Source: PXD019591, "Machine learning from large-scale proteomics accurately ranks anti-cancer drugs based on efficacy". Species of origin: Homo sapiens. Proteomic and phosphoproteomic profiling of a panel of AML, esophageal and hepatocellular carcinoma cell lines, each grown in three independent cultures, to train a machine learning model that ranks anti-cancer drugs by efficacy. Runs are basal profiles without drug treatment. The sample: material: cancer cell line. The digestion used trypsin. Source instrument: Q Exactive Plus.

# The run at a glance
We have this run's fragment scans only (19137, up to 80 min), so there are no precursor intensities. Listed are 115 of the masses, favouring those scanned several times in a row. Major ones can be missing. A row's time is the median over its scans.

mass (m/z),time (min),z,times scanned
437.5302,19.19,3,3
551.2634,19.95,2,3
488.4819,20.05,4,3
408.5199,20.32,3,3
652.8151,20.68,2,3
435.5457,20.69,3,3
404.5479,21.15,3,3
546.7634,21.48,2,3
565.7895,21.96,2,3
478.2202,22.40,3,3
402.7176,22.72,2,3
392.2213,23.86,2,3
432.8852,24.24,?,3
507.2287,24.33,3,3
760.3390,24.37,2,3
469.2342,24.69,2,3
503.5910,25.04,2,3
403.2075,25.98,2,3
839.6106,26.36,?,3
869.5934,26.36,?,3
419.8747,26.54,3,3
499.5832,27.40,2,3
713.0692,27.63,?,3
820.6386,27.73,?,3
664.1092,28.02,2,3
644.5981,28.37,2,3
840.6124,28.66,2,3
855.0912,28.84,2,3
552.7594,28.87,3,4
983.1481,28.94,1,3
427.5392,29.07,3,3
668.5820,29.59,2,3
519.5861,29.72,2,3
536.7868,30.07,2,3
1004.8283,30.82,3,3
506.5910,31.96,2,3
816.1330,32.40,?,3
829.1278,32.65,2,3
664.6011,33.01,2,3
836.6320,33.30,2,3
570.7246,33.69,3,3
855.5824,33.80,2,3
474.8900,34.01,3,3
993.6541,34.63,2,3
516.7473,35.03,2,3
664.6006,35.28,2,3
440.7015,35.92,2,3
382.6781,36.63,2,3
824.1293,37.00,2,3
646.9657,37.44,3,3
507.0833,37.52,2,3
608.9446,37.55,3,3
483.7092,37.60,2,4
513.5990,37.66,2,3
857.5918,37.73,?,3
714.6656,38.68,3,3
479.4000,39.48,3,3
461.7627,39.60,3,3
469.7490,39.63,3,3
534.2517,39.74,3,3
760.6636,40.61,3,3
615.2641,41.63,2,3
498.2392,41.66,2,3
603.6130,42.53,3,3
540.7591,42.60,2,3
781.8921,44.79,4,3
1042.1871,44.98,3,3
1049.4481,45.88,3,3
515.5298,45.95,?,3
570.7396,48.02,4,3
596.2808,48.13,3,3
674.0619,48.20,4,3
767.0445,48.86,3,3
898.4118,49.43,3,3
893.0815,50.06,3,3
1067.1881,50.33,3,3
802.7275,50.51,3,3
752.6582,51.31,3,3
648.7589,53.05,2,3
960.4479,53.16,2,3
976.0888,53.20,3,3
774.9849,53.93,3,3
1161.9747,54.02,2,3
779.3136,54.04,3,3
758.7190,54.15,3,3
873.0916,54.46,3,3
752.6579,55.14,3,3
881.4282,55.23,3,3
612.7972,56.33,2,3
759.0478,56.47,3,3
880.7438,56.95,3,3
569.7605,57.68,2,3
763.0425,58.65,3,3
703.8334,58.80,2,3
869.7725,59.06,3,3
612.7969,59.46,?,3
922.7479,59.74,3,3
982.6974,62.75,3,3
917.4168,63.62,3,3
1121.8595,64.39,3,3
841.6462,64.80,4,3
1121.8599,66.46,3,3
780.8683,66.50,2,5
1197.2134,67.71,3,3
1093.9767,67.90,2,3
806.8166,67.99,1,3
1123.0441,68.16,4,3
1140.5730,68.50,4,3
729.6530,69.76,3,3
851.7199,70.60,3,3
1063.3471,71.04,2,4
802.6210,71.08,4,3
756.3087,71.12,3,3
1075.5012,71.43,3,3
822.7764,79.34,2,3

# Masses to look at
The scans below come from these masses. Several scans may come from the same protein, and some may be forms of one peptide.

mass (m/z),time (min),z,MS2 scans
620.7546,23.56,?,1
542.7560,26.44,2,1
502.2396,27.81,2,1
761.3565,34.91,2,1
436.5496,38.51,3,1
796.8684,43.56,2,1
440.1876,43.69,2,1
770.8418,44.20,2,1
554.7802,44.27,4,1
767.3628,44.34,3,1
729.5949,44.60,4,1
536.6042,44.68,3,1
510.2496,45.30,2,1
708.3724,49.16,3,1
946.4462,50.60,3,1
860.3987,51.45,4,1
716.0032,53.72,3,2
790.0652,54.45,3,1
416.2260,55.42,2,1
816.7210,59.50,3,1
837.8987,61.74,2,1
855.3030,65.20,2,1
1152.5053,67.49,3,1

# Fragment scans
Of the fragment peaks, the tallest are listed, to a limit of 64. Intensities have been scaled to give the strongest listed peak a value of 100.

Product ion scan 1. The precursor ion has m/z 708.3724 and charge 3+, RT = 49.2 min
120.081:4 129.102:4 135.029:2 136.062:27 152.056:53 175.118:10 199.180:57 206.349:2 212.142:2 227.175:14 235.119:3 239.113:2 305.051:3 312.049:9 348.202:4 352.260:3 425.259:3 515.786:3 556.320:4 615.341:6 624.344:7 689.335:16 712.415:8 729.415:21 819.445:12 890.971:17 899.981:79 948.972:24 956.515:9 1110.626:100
Best match: ILGSQS[+79.9663]PLHPSTLSTVIHR, probability 70%; or ILGS[+79.9663]QSPLHPSTLSTVIHR, probability 20%
From: Growth factor receptor-bound protein 10 (GRB10, Q13322)
Peaks accounted for, taking the likeliest candidate: 175.118 [y(1)], 199.180 [a(2)], 227.175 [b(2)], 235.119 [internal HP], 348.202 [internal PLH], 425.259 [y(3)], 615.341 [y(11)-H2O(2+)], 624.344 [y(11)(2+)], 712.415 [y(6)], 729.415 [y(13)(2+)], 899.981 [y(17)-H3PO4(2+)], 948.972 [y(17)(2+)], 956.515 [y(18)-H3PO4(2+)], 1110.626 [y(10)]

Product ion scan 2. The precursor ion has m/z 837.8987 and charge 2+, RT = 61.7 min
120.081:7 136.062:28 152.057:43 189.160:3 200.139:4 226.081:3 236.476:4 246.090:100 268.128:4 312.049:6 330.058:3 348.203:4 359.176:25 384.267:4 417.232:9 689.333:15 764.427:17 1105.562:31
Best match: MNILGSQS[+79.9663]PLHPSTL, probability 65%; or MNILGS[+79.9663]QSPLHPSTL, probability 25%
From: Growth factor receptor-bound protein 10 (GRB10, Q13322)
Peaks accounted for, taking the likeliest candidate: 246.090 [b(2)], 348.203 [internal PLH], 359.176 [b(3)], 417.232 [y(4)], 764.427 [y(7)], 1105.562 [y(11)-H3PO4]

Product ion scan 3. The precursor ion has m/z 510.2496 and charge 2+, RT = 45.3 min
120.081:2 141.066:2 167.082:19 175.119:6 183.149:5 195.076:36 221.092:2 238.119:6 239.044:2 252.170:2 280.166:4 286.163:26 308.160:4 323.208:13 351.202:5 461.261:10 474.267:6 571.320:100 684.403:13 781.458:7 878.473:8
Best match: AS[+79.9663]PLPGLER, probability 99%
From: Serine/threonine-protein kinase MARK2 (MARK2, Q7KZI7)
Peaks accounted for: 141.066 [b(2)-H3PO4], 175.119 [y(1)], 238.119 [b(3)-H3PO4], 239.044 [b(2)], 286.163 [y(5)(2+)], 351.202 [b(4)-H3PO4], 461.261 [parent-H3PO4(2+)], 474.267 [y(4)], 571.320 [y(5)], 684.403 [y(6)], 781.458 [y(7)]

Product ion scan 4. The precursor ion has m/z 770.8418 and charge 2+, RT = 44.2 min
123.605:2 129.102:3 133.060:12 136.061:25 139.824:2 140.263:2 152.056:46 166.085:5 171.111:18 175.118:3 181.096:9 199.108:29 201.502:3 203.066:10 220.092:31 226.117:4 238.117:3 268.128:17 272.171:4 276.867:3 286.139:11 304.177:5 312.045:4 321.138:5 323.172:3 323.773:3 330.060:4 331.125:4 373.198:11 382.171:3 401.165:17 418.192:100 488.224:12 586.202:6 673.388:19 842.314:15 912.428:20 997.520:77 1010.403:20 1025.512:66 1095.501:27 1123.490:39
Best match: RFS[+79.9663]DQAGPAIPTSN, probability 99%
From: a variant or close relative of Serine/threonine-protein kinase MARK2 (MARK2, Q7KZI7)
Peaks accounted for: 133.060 [y(1)], 171.111 [internal PT-CO], 181.096 [internal PT-H2O], 199.108 [internal PT], 203.066 [y(2)-NH3], 220.092 [y(2)], 226.117 [internal AGP], 268.128 [internal PTS-H2O], 286.139 [internal PTS], 304.177 [b(2)], 321.138 [y(3)], 373.198 [b(3)-H3PO4], 401.165 [y(4)-NH3], 418.192 [y(4)], 488.224 [b(4)-H3PO4], 586.202 [b(4)], 842.314 [b(7)], 912.428 [b(9)-H3PO4], 1010.403 [b(9)], 1025.512 [b(10)-H3PO4], 1095.501 [a(10)], 1123.490 [b(10)]

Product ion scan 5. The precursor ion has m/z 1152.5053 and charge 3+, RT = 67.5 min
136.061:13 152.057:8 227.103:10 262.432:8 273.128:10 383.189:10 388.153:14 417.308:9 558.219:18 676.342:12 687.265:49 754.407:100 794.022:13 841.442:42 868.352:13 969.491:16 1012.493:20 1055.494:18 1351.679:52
Best match: [+42.0106]-MVDSTEYEVASQPEVETS[+79.9663]PLGDGASPGPEQVK, probability 30%; or [+42.0106]-MVDSTEYEVAS[+79.9663]QPEVETSPLGDGASPGPEQVK, probability 10%; or [+42.0106]-MVDS[+79.9663]TEYEVASQPEVETSPLGDGASPGPEQVK, probability 5%; or anything else, probability 55%
From: Y+L amino acid transporter 1 (SLC7A7, Q9UM01), if the peptide is right
Peaks accounted for, taking the likeliest candidate: 227.103 [internal PE], 273.128 [b(2)], 383.189 [internal PLGD], 388.153 [b(3)], 558.219 [b(5)-H2O], 676.342 [y(14)(2+)], 687.265 [b(6)-H2O], 754.407 [y(7)], 841.442 [y(8)], 868.352 [b(7)], 969.491 [y(10)], 1351.679 [y(14)]

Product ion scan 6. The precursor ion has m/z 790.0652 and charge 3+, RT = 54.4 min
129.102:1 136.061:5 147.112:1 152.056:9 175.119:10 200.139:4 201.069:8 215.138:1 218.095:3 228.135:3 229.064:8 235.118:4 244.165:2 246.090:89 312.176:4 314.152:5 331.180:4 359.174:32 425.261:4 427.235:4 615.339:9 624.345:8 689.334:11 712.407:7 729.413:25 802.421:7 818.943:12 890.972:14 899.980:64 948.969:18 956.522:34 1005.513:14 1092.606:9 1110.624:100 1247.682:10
Best match: MNILGSQS[+79.9663]PLHPSTLSTVIHR, probability 75%; or MNILGS[+79.9663]QSPLHPSTLSTVIHR, probability 25%
From: Growth factor receptor-bound protein 10 (GRB10, Q13322)
Peaks accounted for, taking the likeliest candidate: 175.119 [y(1)], 200.139 [internal NI-CO], 215.138 [internal TL], 218.095 [a(2)], 228.135 [internal NI], 229.064 [b(2)-NH3], 235.118 [internal HP], 246.090 [b(2)], 312.176 [y(2)], 331.180 [a(3)], 359.174 [b(3)], 425.261 [y(3)], 615.339 [y(11)-H2O(2+)], 624.345 [y(11)(2+)], 712.407 [y(6)], 729.413 [y(13)(2+)], 899.980 [y(17)-H3PO4(2+)], 948.969 [y(17)(2+)], 956.522 [y(18)-H3PO4(2+)], 1005.513 [y(18)(2+)], 1092.606 [y(10)-H2O], 1110.624 [y(10)], 1247.682 [y(11)]

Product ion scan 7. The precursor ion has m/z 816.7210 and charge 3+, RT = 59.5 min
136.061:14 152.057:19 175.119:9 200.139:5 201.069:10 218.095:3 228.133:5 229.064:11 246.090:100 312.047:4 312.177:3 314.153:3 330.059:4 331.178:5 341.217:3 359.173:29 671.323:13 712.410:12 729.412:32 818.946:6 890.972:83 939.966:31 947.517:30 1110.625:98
Best match: MNILGS[+79.9663]QS[+79.9663]PLHPSTLSTVIHR, probability 90%
From: Growth factor receptor-bound protein 10 (GRB10, Q13322)
Peaks accounted for: 175.119 [y(1)], 200.139 [internal NI-CO], 218.095 [a(2)], 228.133 [internal NI], 229.064 [b(2)-NH3], 246.090 [b(2)], 312.177 [y(2)], 331.178 [a(3)], 341.217 [internal NIL], 359.173 [b(3)], 712.410 [y(6)], 729.412 [y(13)(2+)], 939.966 [y(17)-H3PO4(2+)], 1110.625 [y(10)]

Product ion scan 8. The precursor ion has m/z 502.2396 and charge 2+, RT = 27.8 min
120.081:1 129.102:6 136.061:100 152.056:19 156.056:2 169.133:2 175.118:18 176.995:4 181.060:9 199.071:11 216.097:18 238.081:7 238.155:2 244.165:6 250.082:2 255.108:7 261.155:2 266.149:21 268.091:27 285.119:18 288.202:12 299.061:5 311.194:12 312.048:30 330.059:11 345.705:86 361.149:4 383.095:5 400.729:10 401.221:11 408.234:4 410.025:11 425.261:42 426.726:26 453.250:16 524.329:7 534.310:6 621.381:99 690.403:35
Best match: SQS[+79.9663]PVHLR, probability 99%
From: Msx2-interacting protein (SPEN, Q96T58)
Peaks accounted for: 175.118 [y(1)], 199.071 [b(2)-NH3], 216.097 [b(2)], 285.119 [b(3)-H3PO4], 288.202 [y(2)], 311.194 [y(5)(2+)], 345.705 [y(6)-H3PO4(2+)], 383.095 [b(3)], 408.234 [y(3)-NH3], 425.261 [y(3)], 453.250 [parent-H3PO4(2+)], 524.329 [y(4)], 621.381 [y(5)], 690.403 [y(6)-H3PO4]

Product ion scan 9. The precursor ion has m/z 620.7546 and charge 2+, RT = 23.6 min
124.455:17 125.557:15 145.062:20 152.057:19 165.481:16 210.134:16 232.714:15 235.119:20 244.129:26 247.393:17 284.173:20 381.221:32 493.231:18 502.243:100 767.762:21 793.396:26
Best match: SGVTNM[+15.9949]SS[+79.9663]PHK, probability 60%; or SGVTNM[+15.9949]S[+79.9663]SPHK, probability 20%; or SGVT[+79.9663]NM[+15.9949]SSPHK, probability 10%
From: TBC1 domain family member 13 (TBC1D13, Q9NVG8)
Peaks accounted for, taking the likeliest candidate: 145.062 [b(2)], 244.129 [b(3)], 284.173 [y(2)], 381.221 [y(3)]

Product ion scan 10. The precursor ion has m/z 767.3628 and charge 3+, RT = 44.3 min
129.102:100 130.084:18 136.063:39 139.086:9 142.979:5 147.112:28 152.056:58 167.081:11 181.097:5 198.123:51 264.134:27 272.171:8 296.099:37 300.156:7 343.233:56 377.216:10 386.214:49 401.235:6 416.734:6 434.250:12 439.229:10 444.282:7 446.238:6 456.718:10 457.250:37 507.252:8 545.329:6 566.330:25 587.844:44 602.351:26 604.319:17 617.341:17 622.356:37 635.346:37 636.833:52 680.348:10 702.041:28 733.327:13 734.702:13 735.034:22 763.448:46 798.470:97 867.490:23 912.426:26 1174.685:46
Best match: KS[+79.9663]PSGPVKS[+79.9663]PPLS[+79.9663]PVGTTPVK, probability 95%
From: Ashwin (C2orf49, Q9BVC5)
Peaks accounted for: 129.102 [y(1)-H2O], 147.112 [y(1)], 198.123 [b(2)-H3PO4], 296.099 [b(2)], 300.156 [internal TTP], 343.233 [y(3)], 434.250 [y(9)-H3PO4(2+)], 439.229 [b(5)-H3PO4], 444.282 [y(4)], 545.329 [y(5)], 566.330 [internal PSGPVK], 587.844 [y(12)-H3PO4(2+)], 602.351 [y(6)], 635.346 [b(7)-H3PO4], 636.833 [y(12)(2+)], 733.327 [b(7)], 734.702 [parent-H3PO4(3+)], 735.034 [parent-H3PO4(3+) isotope], 763.448 [b(8)-H3PO4], 798.470 [y(8)], 867.490 [y(9)-H3PO4], 1174.685 [y(12)-H3PO4]

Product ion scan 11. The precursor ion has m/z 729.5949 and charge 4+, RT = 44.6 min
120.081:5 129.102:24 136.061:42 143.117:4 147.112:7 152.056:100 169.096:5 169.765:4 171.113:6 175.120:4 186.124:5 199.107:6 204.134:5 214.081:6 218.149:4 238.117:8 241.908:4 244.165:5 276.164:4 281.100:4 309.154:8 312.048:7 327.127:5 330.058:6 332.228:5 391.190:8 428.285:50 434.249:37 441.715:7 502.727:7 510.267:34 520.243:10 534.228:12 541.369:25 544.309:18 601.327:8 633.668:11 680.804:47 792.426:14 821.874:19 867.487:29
Best match: TPEKLDNT[+79.9663]PASPPRS[+79.9663]PAEPNDIPIAK, probability 45%; or TPEKLDNTPAS[+79.9663]PPRS[+79.9663]PAEPNDIPIAK, probability 35%; or anything else, probability 20%
From: Transforming acidic coiled-coil-containing protein 2 (TACC2, O95359)
Peaks accounted for, taking the likeliest candidate: 129.102 [y(1)-H2O], 147.112 [y(1)], 171.113 [a(2)], 199.107 [b(2)], 218.149 [y(2)], 276.164 [b(5)-H2O(2+)], 327.127 [internal PND], 391.190 [b(7)-NH3(2+)], 428.285 [y(4)], 434.249 [y(8)(2+)], 541.369 [y(5)], 792.426 [y(15)-H3PO4(2+)], 867.487 [y(8)]

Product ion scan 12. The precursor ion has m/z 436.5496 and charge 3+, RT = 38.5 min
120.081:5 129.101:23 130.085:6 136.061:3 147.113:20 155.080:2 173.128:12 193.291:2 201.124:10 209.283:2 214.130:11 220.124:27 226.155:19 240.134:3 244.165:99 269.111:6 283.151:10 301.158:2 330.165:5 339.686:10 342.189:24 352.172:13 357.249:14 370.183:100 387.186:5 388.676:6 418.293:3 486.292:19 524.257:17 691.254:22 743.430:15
Best match: RGSS[+79.9663]PGSLEIPK, probability 85%; or RGS[+79.9663]SPGSLEIPK, probability 10%
From: Ral GTPase-activating protein subunit alpha-1 (RALGAPA1, Q6GYQ0)
Peaks accounted for, taking the likeliest candidate: 129.101 [y(1)-H2O], 130.085 [y(1)-NH3], 147.113 [y(1)], 155.080 [internal PG], 173.128 [internal SL-CO], 201.124 [internal SL], 214.130 [b(2)], 226.155 [y(2)-H2O], 244.165 [y(2)], 283.151 [b(3)-H2O], 330.165 [internal SLE], 357.249 [y(3)], 370.183 [b(4)-H3PO4], 387.186 [internal GSLE], 486.292 [y(4)], 524.257 [b(6)-H3PO4], 691.254 [b(7)-H2O], 743.430 [y(7)]

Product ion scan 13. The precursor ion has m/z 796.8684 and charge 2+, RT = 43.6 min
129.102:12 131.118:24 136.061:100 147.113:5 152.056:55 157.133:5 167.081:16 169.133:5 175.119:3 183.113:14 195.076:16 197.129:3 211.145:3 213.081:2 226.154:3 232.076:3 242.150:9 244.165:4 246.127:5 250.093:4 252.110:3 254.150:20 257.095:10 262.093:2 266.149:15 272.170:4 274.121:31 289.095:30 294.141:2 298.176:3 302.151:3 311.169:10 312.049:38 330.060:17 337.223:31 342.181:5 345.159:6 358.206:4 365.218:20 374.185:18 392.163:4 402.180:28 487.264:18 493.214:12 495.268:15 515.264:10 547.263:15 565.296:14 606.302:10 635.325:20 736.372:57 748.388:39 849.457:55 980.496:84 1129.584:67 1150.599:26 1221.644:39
Best match: LC[+57.0215]AGIMITAS[+79.9663]HNPK, probability 85%; or LC[+57.0215]AGIMIT[+79.9663]ASHNPK, probability 15%
From: Phosphopentomutase (PGM2, Q96G03)
Peaks accounted for, taking the likeliest candidate: 129.102 [y(1)-H2O], 147.113 [y(1)], 226.154 [y(2)-H2O], 242.150 [internal AGI], 244.165 [y(2)], 246.127 [a(2)], 274.121 [b(2)], 289.095 [internal C[+57.0215]AG], 302.151 [internal GIM], 345.159 [b(3)], 358.206 [y(3)], 374.185 [a(4)], 402.180 [b(4)], 495.268 [y(4)], 515.264 [b(5)], 635.325 [y(6)-H3PO4], 736.372 [y(7)-H3PO4], 849.457 [y(8)-H3PO4], 980.496 [y(9)-H3PO4], 1150.599 [y(11)-H3PO4], 1221.644 [y(12)-H3PO4]

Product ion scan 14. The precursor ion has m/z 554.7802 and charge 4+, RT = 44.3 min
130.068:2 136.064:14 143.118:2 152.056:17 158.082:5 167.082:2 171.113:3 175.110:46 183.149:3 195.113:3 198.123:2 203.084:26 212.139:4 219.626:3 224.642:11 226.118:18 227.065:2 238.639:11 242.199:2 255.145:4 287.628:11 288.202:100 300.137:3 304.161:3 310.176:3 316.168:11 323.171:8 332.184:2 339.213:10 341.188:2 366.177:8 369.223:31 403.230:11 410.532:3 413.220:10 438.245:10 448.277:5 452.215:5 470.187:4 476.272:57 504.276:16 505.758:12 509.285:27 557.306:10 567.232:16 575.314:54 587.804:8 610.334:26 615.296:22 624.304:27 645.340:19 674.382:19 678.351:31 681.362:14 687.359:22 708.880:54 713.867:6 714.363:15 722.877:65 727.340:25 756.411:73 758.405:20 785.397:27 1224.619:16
Best match: RIS[+79.9663]HMPSRPELSAVATDLR, probability 99%
From: Rho-related GTP-binding protein RhoE (RND3, P61587)
Peaks accounted for: 143.118 [internal AV-CO], 171.113 [internal AV], 238.639 [b(4)-H3PO4(2+)], 242.199 [a(2)], 287.628 [b(4)(2+)], 288.202 [y(2)], 304.161 [b(5)-H3PO4(2+)], 339.213 [b(3)-H3PO4], 403.230 [y(3)], 438.245 [internal PSRP], 476.272 [b(4)-H3PO4], 504.276 [y(4)], 557.306 [y(5)-H2O], 575.314 [y(5)], 674.382 [y(6)], 687.359 [b(12)-H3PO4(2+)], 722.877 [b(13)-H3PO4(2+)], 727.340 [b(12)-H2O(2+)], 756.411 [y(14)(2+)]

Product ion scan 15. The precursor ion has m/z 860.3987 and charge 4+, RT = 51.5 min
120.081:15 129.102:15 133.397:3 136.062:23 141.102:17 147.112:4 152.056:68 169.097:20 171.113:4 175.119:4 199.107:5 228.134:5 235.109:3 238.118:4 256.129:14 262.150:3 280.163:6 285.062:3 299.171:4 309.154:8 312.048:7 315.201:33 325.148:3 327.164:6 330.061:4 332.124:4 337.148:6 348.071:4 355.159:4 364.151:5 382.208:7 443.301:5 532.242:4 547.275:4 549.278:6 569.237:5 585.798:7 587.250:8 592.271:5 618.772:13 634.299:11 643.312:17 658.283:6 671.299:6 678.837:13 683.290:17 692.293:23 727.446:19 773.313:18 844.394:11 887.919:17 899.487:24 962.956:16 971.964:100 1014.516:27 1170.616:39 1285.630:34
Best match: TPS[+79.9663]SPSKSPASFEIPASAMEAN[+0.9840]GVDGDGLNKPAK, probability 90%
From: Transforming acidic coiled-coil-containing protein 2 (TACC2, O95359)
Peaks accounted for: 120.081 [imm(F)], 129.102 [y(1)-H2O], 141.102 [internal PA-CO], 147.112 [y(1)], 169.097 [internal PA], 171.113 [a(2)], 199.107 [b(2)], 228.134 [internal LN], 238.118 [internal SPA-H2O], 256.129 [internal SPA], 315.201 [y(3)], 327.164 [internal PASA], 332.124 [internal AME], 355.159 [b(4)-H3PO4], 364.151 [internal SFE], 443.301 [y(4)], 585.798 [y(12)(2+)], 587.250 [internal PASAME], 592.271 [y(18)(3+)], 618.772 [b(12)-H2O(2+)], 643.312 [y(13)(2+)], 678.837 [y(14)(2+)], 683.290 [b(13)-H2O(2+)], 692.293 [b(13)(2+)], 727.446 [y(7)], 844.394 [y(17)(2+)], 887.919 [y(18)(2+)], 899.487 [y(9)], 962.956 [y(20)-H2O(2+)], 971.964 [y(20)(2+)], 1014.516 [y(10)], 1170.616 [y(12)], 1285.630 [y(13)]

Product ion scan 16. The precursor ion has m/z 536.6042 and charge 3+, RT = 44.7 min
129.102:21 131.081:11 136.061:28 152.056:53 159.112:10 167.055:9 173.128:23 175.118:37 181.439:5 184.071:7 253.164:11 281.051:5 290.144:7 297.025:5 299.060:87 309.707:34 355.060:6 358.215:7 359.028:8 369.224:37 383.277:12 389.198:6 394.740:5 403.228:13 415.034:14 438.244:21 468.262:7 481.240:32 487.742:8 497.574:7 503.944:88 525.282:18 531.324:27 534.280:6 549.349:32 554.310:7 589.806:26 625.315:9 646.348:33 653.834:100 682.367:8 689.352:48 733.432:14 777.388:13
Best match: LRLPS[+79.9663]PSMDKIDR, probability 98%
From: E3 ubiquitin-protein ligase TRIM36 (TRIM36, Q9NQ86)
Peaks accounted for: 175.118 [y(1)], 253.164 [b(2)-NH3], 290.144 [y(2)], 383.277 [b(3)], 389.198 [y(6)(2+)], 403.228 [y(3)], 481.240 [y(8)(2+)], 503.944 [parent-H3PO4(3+)], 531.324 [y(4)], 549.349 [b(5)-H3PO4], 646.348 [y(5)], 733.432 [b(7)-H3PO4], 777.388 [y(6)]

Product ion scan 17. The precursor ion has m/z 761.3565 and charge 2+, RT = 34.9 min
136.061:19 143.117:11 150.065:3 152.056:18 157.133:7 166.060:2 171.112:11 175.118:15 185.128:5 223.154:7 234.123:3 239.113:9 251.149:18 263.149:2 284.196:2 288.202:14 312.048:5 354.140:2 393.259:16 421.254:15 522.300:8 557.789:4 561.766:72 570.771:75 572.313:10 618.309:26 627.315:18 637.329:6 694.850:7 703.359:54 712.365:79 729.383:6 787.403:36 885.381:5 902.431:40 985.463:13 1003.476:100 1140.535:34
Best match: GILHTDSQSQS[+79.9663]LR, probability 50%; or GILHTDSQS[+79.9663]QSLR, probability 35%; or GILHTDS[+79.9663]QSQSLR, probability 10%
From: Tyrosine-protein phosphatase non-receptor type 14 (PTPN14, Q15678)
Peaks accounted for, taking the likeliest candidate: 143.117 [a(2)], 171.112 [b(2)], 175.118 [y(1)], 223.154 [internal LH-CO], 239.113 [internal HT], 251.149 [internal LH], 284.196 [b(3)], 288.202 [y(2)], 354.140 [internal HTD], 393.259 [a(4)], 421.254 [b(4)], 522.300 [b(5)], 570.771 [y(10)-H3PO4(2+)], 572.313 [y(5)-H3PO4], 627.315 [y(11)-H3PO4(2+)], 637.329 [b(6)], 712.365 [parent-H3PO4(2+)], 787.403 [y(7)-H3PO4], 885.381 [y(7)], 902.431 [y(8)-H3PO4], 1003.476 [y(9)-H3PO4], 1140.535 [y(10)-H3PO4]

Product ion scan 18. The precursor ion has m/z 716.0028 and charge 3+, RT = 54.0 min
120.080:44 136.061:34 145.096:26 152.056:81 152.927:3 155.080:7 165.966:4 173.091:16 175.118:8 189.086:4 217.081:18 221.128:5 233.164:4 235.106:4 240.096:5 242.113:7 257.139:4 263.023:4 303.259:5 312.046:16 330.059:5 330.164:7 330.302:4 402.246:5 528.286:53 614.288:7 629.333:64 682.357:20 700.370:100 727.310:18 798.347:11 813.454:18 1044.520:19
Best match: ATSEIFHSQSFLATGS[+79.9663]NLR, probability 90%
From: Septin-10 (SEPTIN10, Q9P0V9)
Peaks accounted for: 120.080 [imm(F)], 145.096 [a(2)], 155.080 [b(2)-H2O], 173.091 [b(2)], 175.118 [y(1)], 189.086 [internal TS], 217.081 [internal SE], 235.106 [internal SF], 242.113 [b(3)-H2O], 330.164 [internal SEI], 402.246 [y(3)], 528.286 [y(5)-H3PO4], 629.333 [y(6)-H3PO4], 700.370 [y(7)-H3PO4], 727.310 [y(6)], 798.347 [y(7)], 813.454 [y(8)-H3PO4]

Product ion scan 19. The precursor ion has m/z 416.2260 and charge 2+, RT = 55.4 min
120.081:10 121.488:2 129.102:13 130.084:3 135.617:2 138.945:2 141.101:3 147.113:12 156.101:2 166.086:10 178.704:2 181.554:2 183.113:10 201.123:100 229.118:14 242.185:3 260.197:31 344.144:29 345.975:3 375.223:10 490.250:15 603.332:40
Best match: DLIDDLK, probability 45%; or DLLDDLK, probability 45%
From: Annexin A4 (ANXA4, P09525) (or a close relative)
Peaks accounted for, taking the likeliest candidate: 129.102 [y(1)-H2O], 130.084 [y(1)-NH3], 147.113 [y(1)], 201.123 [a(2)], 229.118 [b(2)], 242.185 [y(2)-H2O], 260.197 [y(2)], 344.144 [internal IDD], 375.223 [y(3)], 490.250 [y(4)], 603.332 [y(5)]

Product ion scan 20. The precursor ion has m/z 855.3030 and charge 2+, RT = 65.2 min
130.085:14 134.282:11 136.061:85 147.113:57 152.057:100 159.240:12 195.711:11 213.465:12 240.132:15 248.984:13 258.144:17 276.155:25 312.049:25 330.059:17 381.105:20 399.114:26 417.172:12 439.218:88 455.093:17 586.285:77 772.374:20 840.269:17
Best match: [-17.0265]-QGDDEQS[+79.9663]DWFYEK, probability 99%
From: G patch domain-containing protein 2 (GPATCH2, Q9NW75)
Peaks accounted for: 130.085 [y(1)-NH3], 147.113 [y(1)], 258.144 [y(2)-H2O], 276.155 [y(2)], 381.105 [b(4)-H2O], 399.114 [b(4)], 439.218 [y(3)], 586.285 [y(4)], 840.269 [b(8)-H3PO4]

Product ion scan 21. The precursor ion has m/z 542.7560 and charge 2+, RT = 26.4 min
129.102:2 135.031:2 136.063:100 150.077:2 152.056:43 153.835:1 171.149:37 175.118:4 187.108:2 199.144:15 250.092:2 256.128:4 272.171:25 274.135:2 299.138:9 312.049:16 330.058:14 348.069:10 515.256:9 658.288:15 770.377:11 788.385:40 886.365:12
Best match: VVSSVSSS[+79.9663]PR, probability 40%; or VVSSVS[+79.9663]SSPR, probability 25%; or VVSSVSS[+79.9663]SPR, probability 10%; or VVSS[+79.9663]VSSSPR, probability 10%; or anything else, probability 15%
From: Lysine-specific demethylase 5A (KDM5A, P29375)
Peaks accounted for, taking the likeliest candidate: 171.149 [a(2)], 175.118 [y(1)], 199.144 [b(2)], 272.171 [y(2)], 515.256 [y(5)-H3PO4], 788.385 [y(8)-H3PO4], 886.365 [y(8)]

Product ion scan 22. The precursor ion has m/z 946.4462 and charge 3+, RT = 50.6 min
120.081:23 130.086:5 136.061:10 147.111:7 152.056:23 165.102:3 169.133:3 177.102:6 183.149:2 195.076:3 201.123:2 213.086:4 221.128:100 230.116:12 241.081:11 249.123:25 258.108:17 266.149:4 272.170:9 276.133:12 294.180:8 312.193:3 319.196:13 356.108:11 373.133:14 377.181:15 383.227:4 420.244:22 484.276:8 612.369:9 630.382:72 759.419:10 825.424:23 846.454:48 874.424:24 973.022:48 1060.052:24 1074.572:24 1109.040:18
Best match: TFQEDSSPVVHQS[+79.9663]LQEVSEPLTATK, probability 98%
From: Tyrosine-protein phosphatase non-receptor type 14 (PTPN14, Q15678)
Peaks accounted for: 120.081 [imm(F)], 130.086 [y(1)-NH3], 147.111 [y(1)], 221.128 [a(2)], 249.123 [b(2)], 258.108 [internal QE], 276.133 [internal FQ], 294.180 [internal PLT-H2O], 312.193 [internal PLT], 319.196 [y(3)], 373.133 [internal QED], 377.181 [b(3)], 383.227 [internal SPVV], 420.244 [y(4)], 484.276 [internal PLTAT], 612.369 [y(6)-H2O], 630.382 [y(6)], 759.419 [y(7)], 825.424 [y(15)-H3PO4(2+)], 846.454 [y(8)], 973.022 [y(18)-H3PO4(2+)], 1060.052 [y(20)-H3PO4(2+)], 1074.572 [y(10)], 1109.040 [y(20)(2+)]

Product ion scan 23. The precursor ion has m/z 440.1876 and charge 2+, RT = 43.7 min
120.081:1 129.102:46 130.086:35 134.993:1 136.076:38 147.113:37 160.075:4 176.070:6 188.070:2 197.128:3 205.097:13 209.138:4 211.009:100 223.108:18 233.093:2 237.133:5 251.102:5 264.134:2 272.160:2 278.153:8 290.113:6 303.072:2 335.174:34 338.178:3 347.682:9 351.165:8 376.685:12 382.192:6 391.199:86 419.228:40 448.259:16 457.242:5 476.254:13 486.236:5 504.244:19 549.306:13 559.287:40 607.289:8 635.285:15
Best match: S[+79.9663]YTLGMK, probability 98%
From: Signal-induced proliferation-associated 1-like protein 1 (SIPA1L1, O43166)
Peaks accounted for: 129.102 [y(1)-H2O], 130.086 [y(1)-NH3], 136.076 [imm(Y)], 147.113 [y(1)], 233.093 [b(2)-H3PO4], 272.160 [internal TLG], 278.153 [y(2)], 303.072 [a(2)], 335.174 [y(3)], 347.682 [y(6)-H2O(2+)], 391.199 [parent-H3PO4(2+)], 448.259 [y(4)], 504.244 [b(5)-H3PO4], 549.306 [y(5)], 635.285 [b(6)-H3PO4]

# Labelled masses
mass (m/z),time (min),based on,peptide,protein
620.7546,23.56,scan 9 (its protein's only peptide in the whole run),SGVTNM[+15.9949]SS[+79.9663]PHK (site uncertain),TBC1D13 (rests on one peptide)
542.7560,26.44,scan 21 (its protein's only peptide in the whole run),VVSSVSSS[+79.9663]PR (site uncertain),KDM5A (rests on one peptide)
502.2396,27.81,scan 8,SQS[+79.9663]PVHLR,SPEN
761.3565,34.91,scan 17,GILHTDSQSQS[+79.9663]LR (site uncertain),PTPN14
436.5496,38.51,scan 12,RGSS[+79.9663]PGSLEIPK (site uncertain),RALGAPA1
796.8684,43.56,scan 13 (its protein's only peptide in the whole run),LC[+57.0215]AGIMITAS[+79.9663]HNPK (site uncertain),PGM2 (rests on one peptide)
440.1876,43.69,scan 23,S[+79.9663]YTLGMK,SIPA1L1
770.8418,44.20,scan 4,RFS[+79.9663]DQAGPAIPTSN,a variant or close relative of MARK2
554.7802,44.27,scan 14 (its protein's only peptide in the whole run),RIS[+79.9663]HMPSRPELSAVATDLR,RND3 (rests on one peptide)
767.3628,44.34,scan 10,KS[+79.9663]PSGPVKS[+79.9663]PPLS[+79.9663]PVGTTPVK,C2orf49
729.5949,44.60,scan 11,TPEKLDNT[+79.9663]PASPPRS[+79.9663]PAEPNDIPIAK (site uncertain),TACC2
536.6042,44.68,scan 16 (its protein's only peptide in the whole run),LRLPS[+79.9663]PSMDKIDR,TRIM36 (rests on one peptide)
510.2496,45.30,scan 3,AS[+79.9663]PLPGLER,MARK2
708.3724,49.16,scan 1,ILGSQS[+79.9663]PLHPSTLSTVIHR (site uncertain),GRB10
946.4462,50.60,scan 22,TFQEDSSPVVHQS[+79.9663]LQEVSEPLTATK,PTPN14
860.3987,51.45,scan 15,TPS[+79.9663]SPSKSPASFEIPASAMEAN[+0.9840]GVDGDGLNKPAK,TACC2
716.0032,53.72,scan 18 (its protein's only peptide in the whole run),ATSEIFHSQSFLATGS[+79.9663]NLR,SEPTIN10 (rests on one peptide)
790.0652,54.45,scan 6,MNILGSQS[+79.9663]PLHPSTLSTVIHR (site uncertain),GRB10
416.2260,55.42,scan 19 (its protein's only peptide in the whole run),DLIDDLK (I or L uncertain),ANXA4 (or a close relative) (rests on one peptide)
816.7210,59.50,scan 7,MNILGS[+79.9663]QS[+79.9663]PLHPSTLSTVIHR,GRB10
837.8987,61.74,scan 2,MNILGSQS[+79.9663]PLHPSTL (site uncertain),GRB10
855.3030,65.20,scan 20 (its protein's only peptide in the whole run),[-17.0265]-QGDDEQS[+79.9663]DWFYEK,GPATCH2 (rests on one peptide)
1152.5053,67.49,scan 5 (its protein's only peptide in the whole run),[+42.0106]-MVDSTEYEVASQPEVETS[+79.9663]PLGDGASPGPEQVK (only a guess),"SLC7A7, if the peptide is right (rests on one peptide)"

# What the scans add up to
- Scans 1, 2, 6 and 7: 3 peptides of Growth factor receptor-bound protein 10 (GRB10, Q13322). These scans cover residues 469-489 of its 594 residues.
- Scans 3 and 4: 2 peptides of Serine/threonine-protein kinase MARK2 (MARK2, Q7KZI7) or of its close relatives.
- Scans 11 and 15: 2 peptides of Transforming acidic coiled-coil-containing protein 2 (TACC2, O95359). These scans cover residues 2307-2332 and 2387-2420 of its 2948 residues.
- Scans 17 and 22: 2 peptides of Tyrosine-protein phosphatase non-receptor type 14 (PTPN14, Q15678). These scans cover residues 455-467 and 608-632 of its 1187 residues.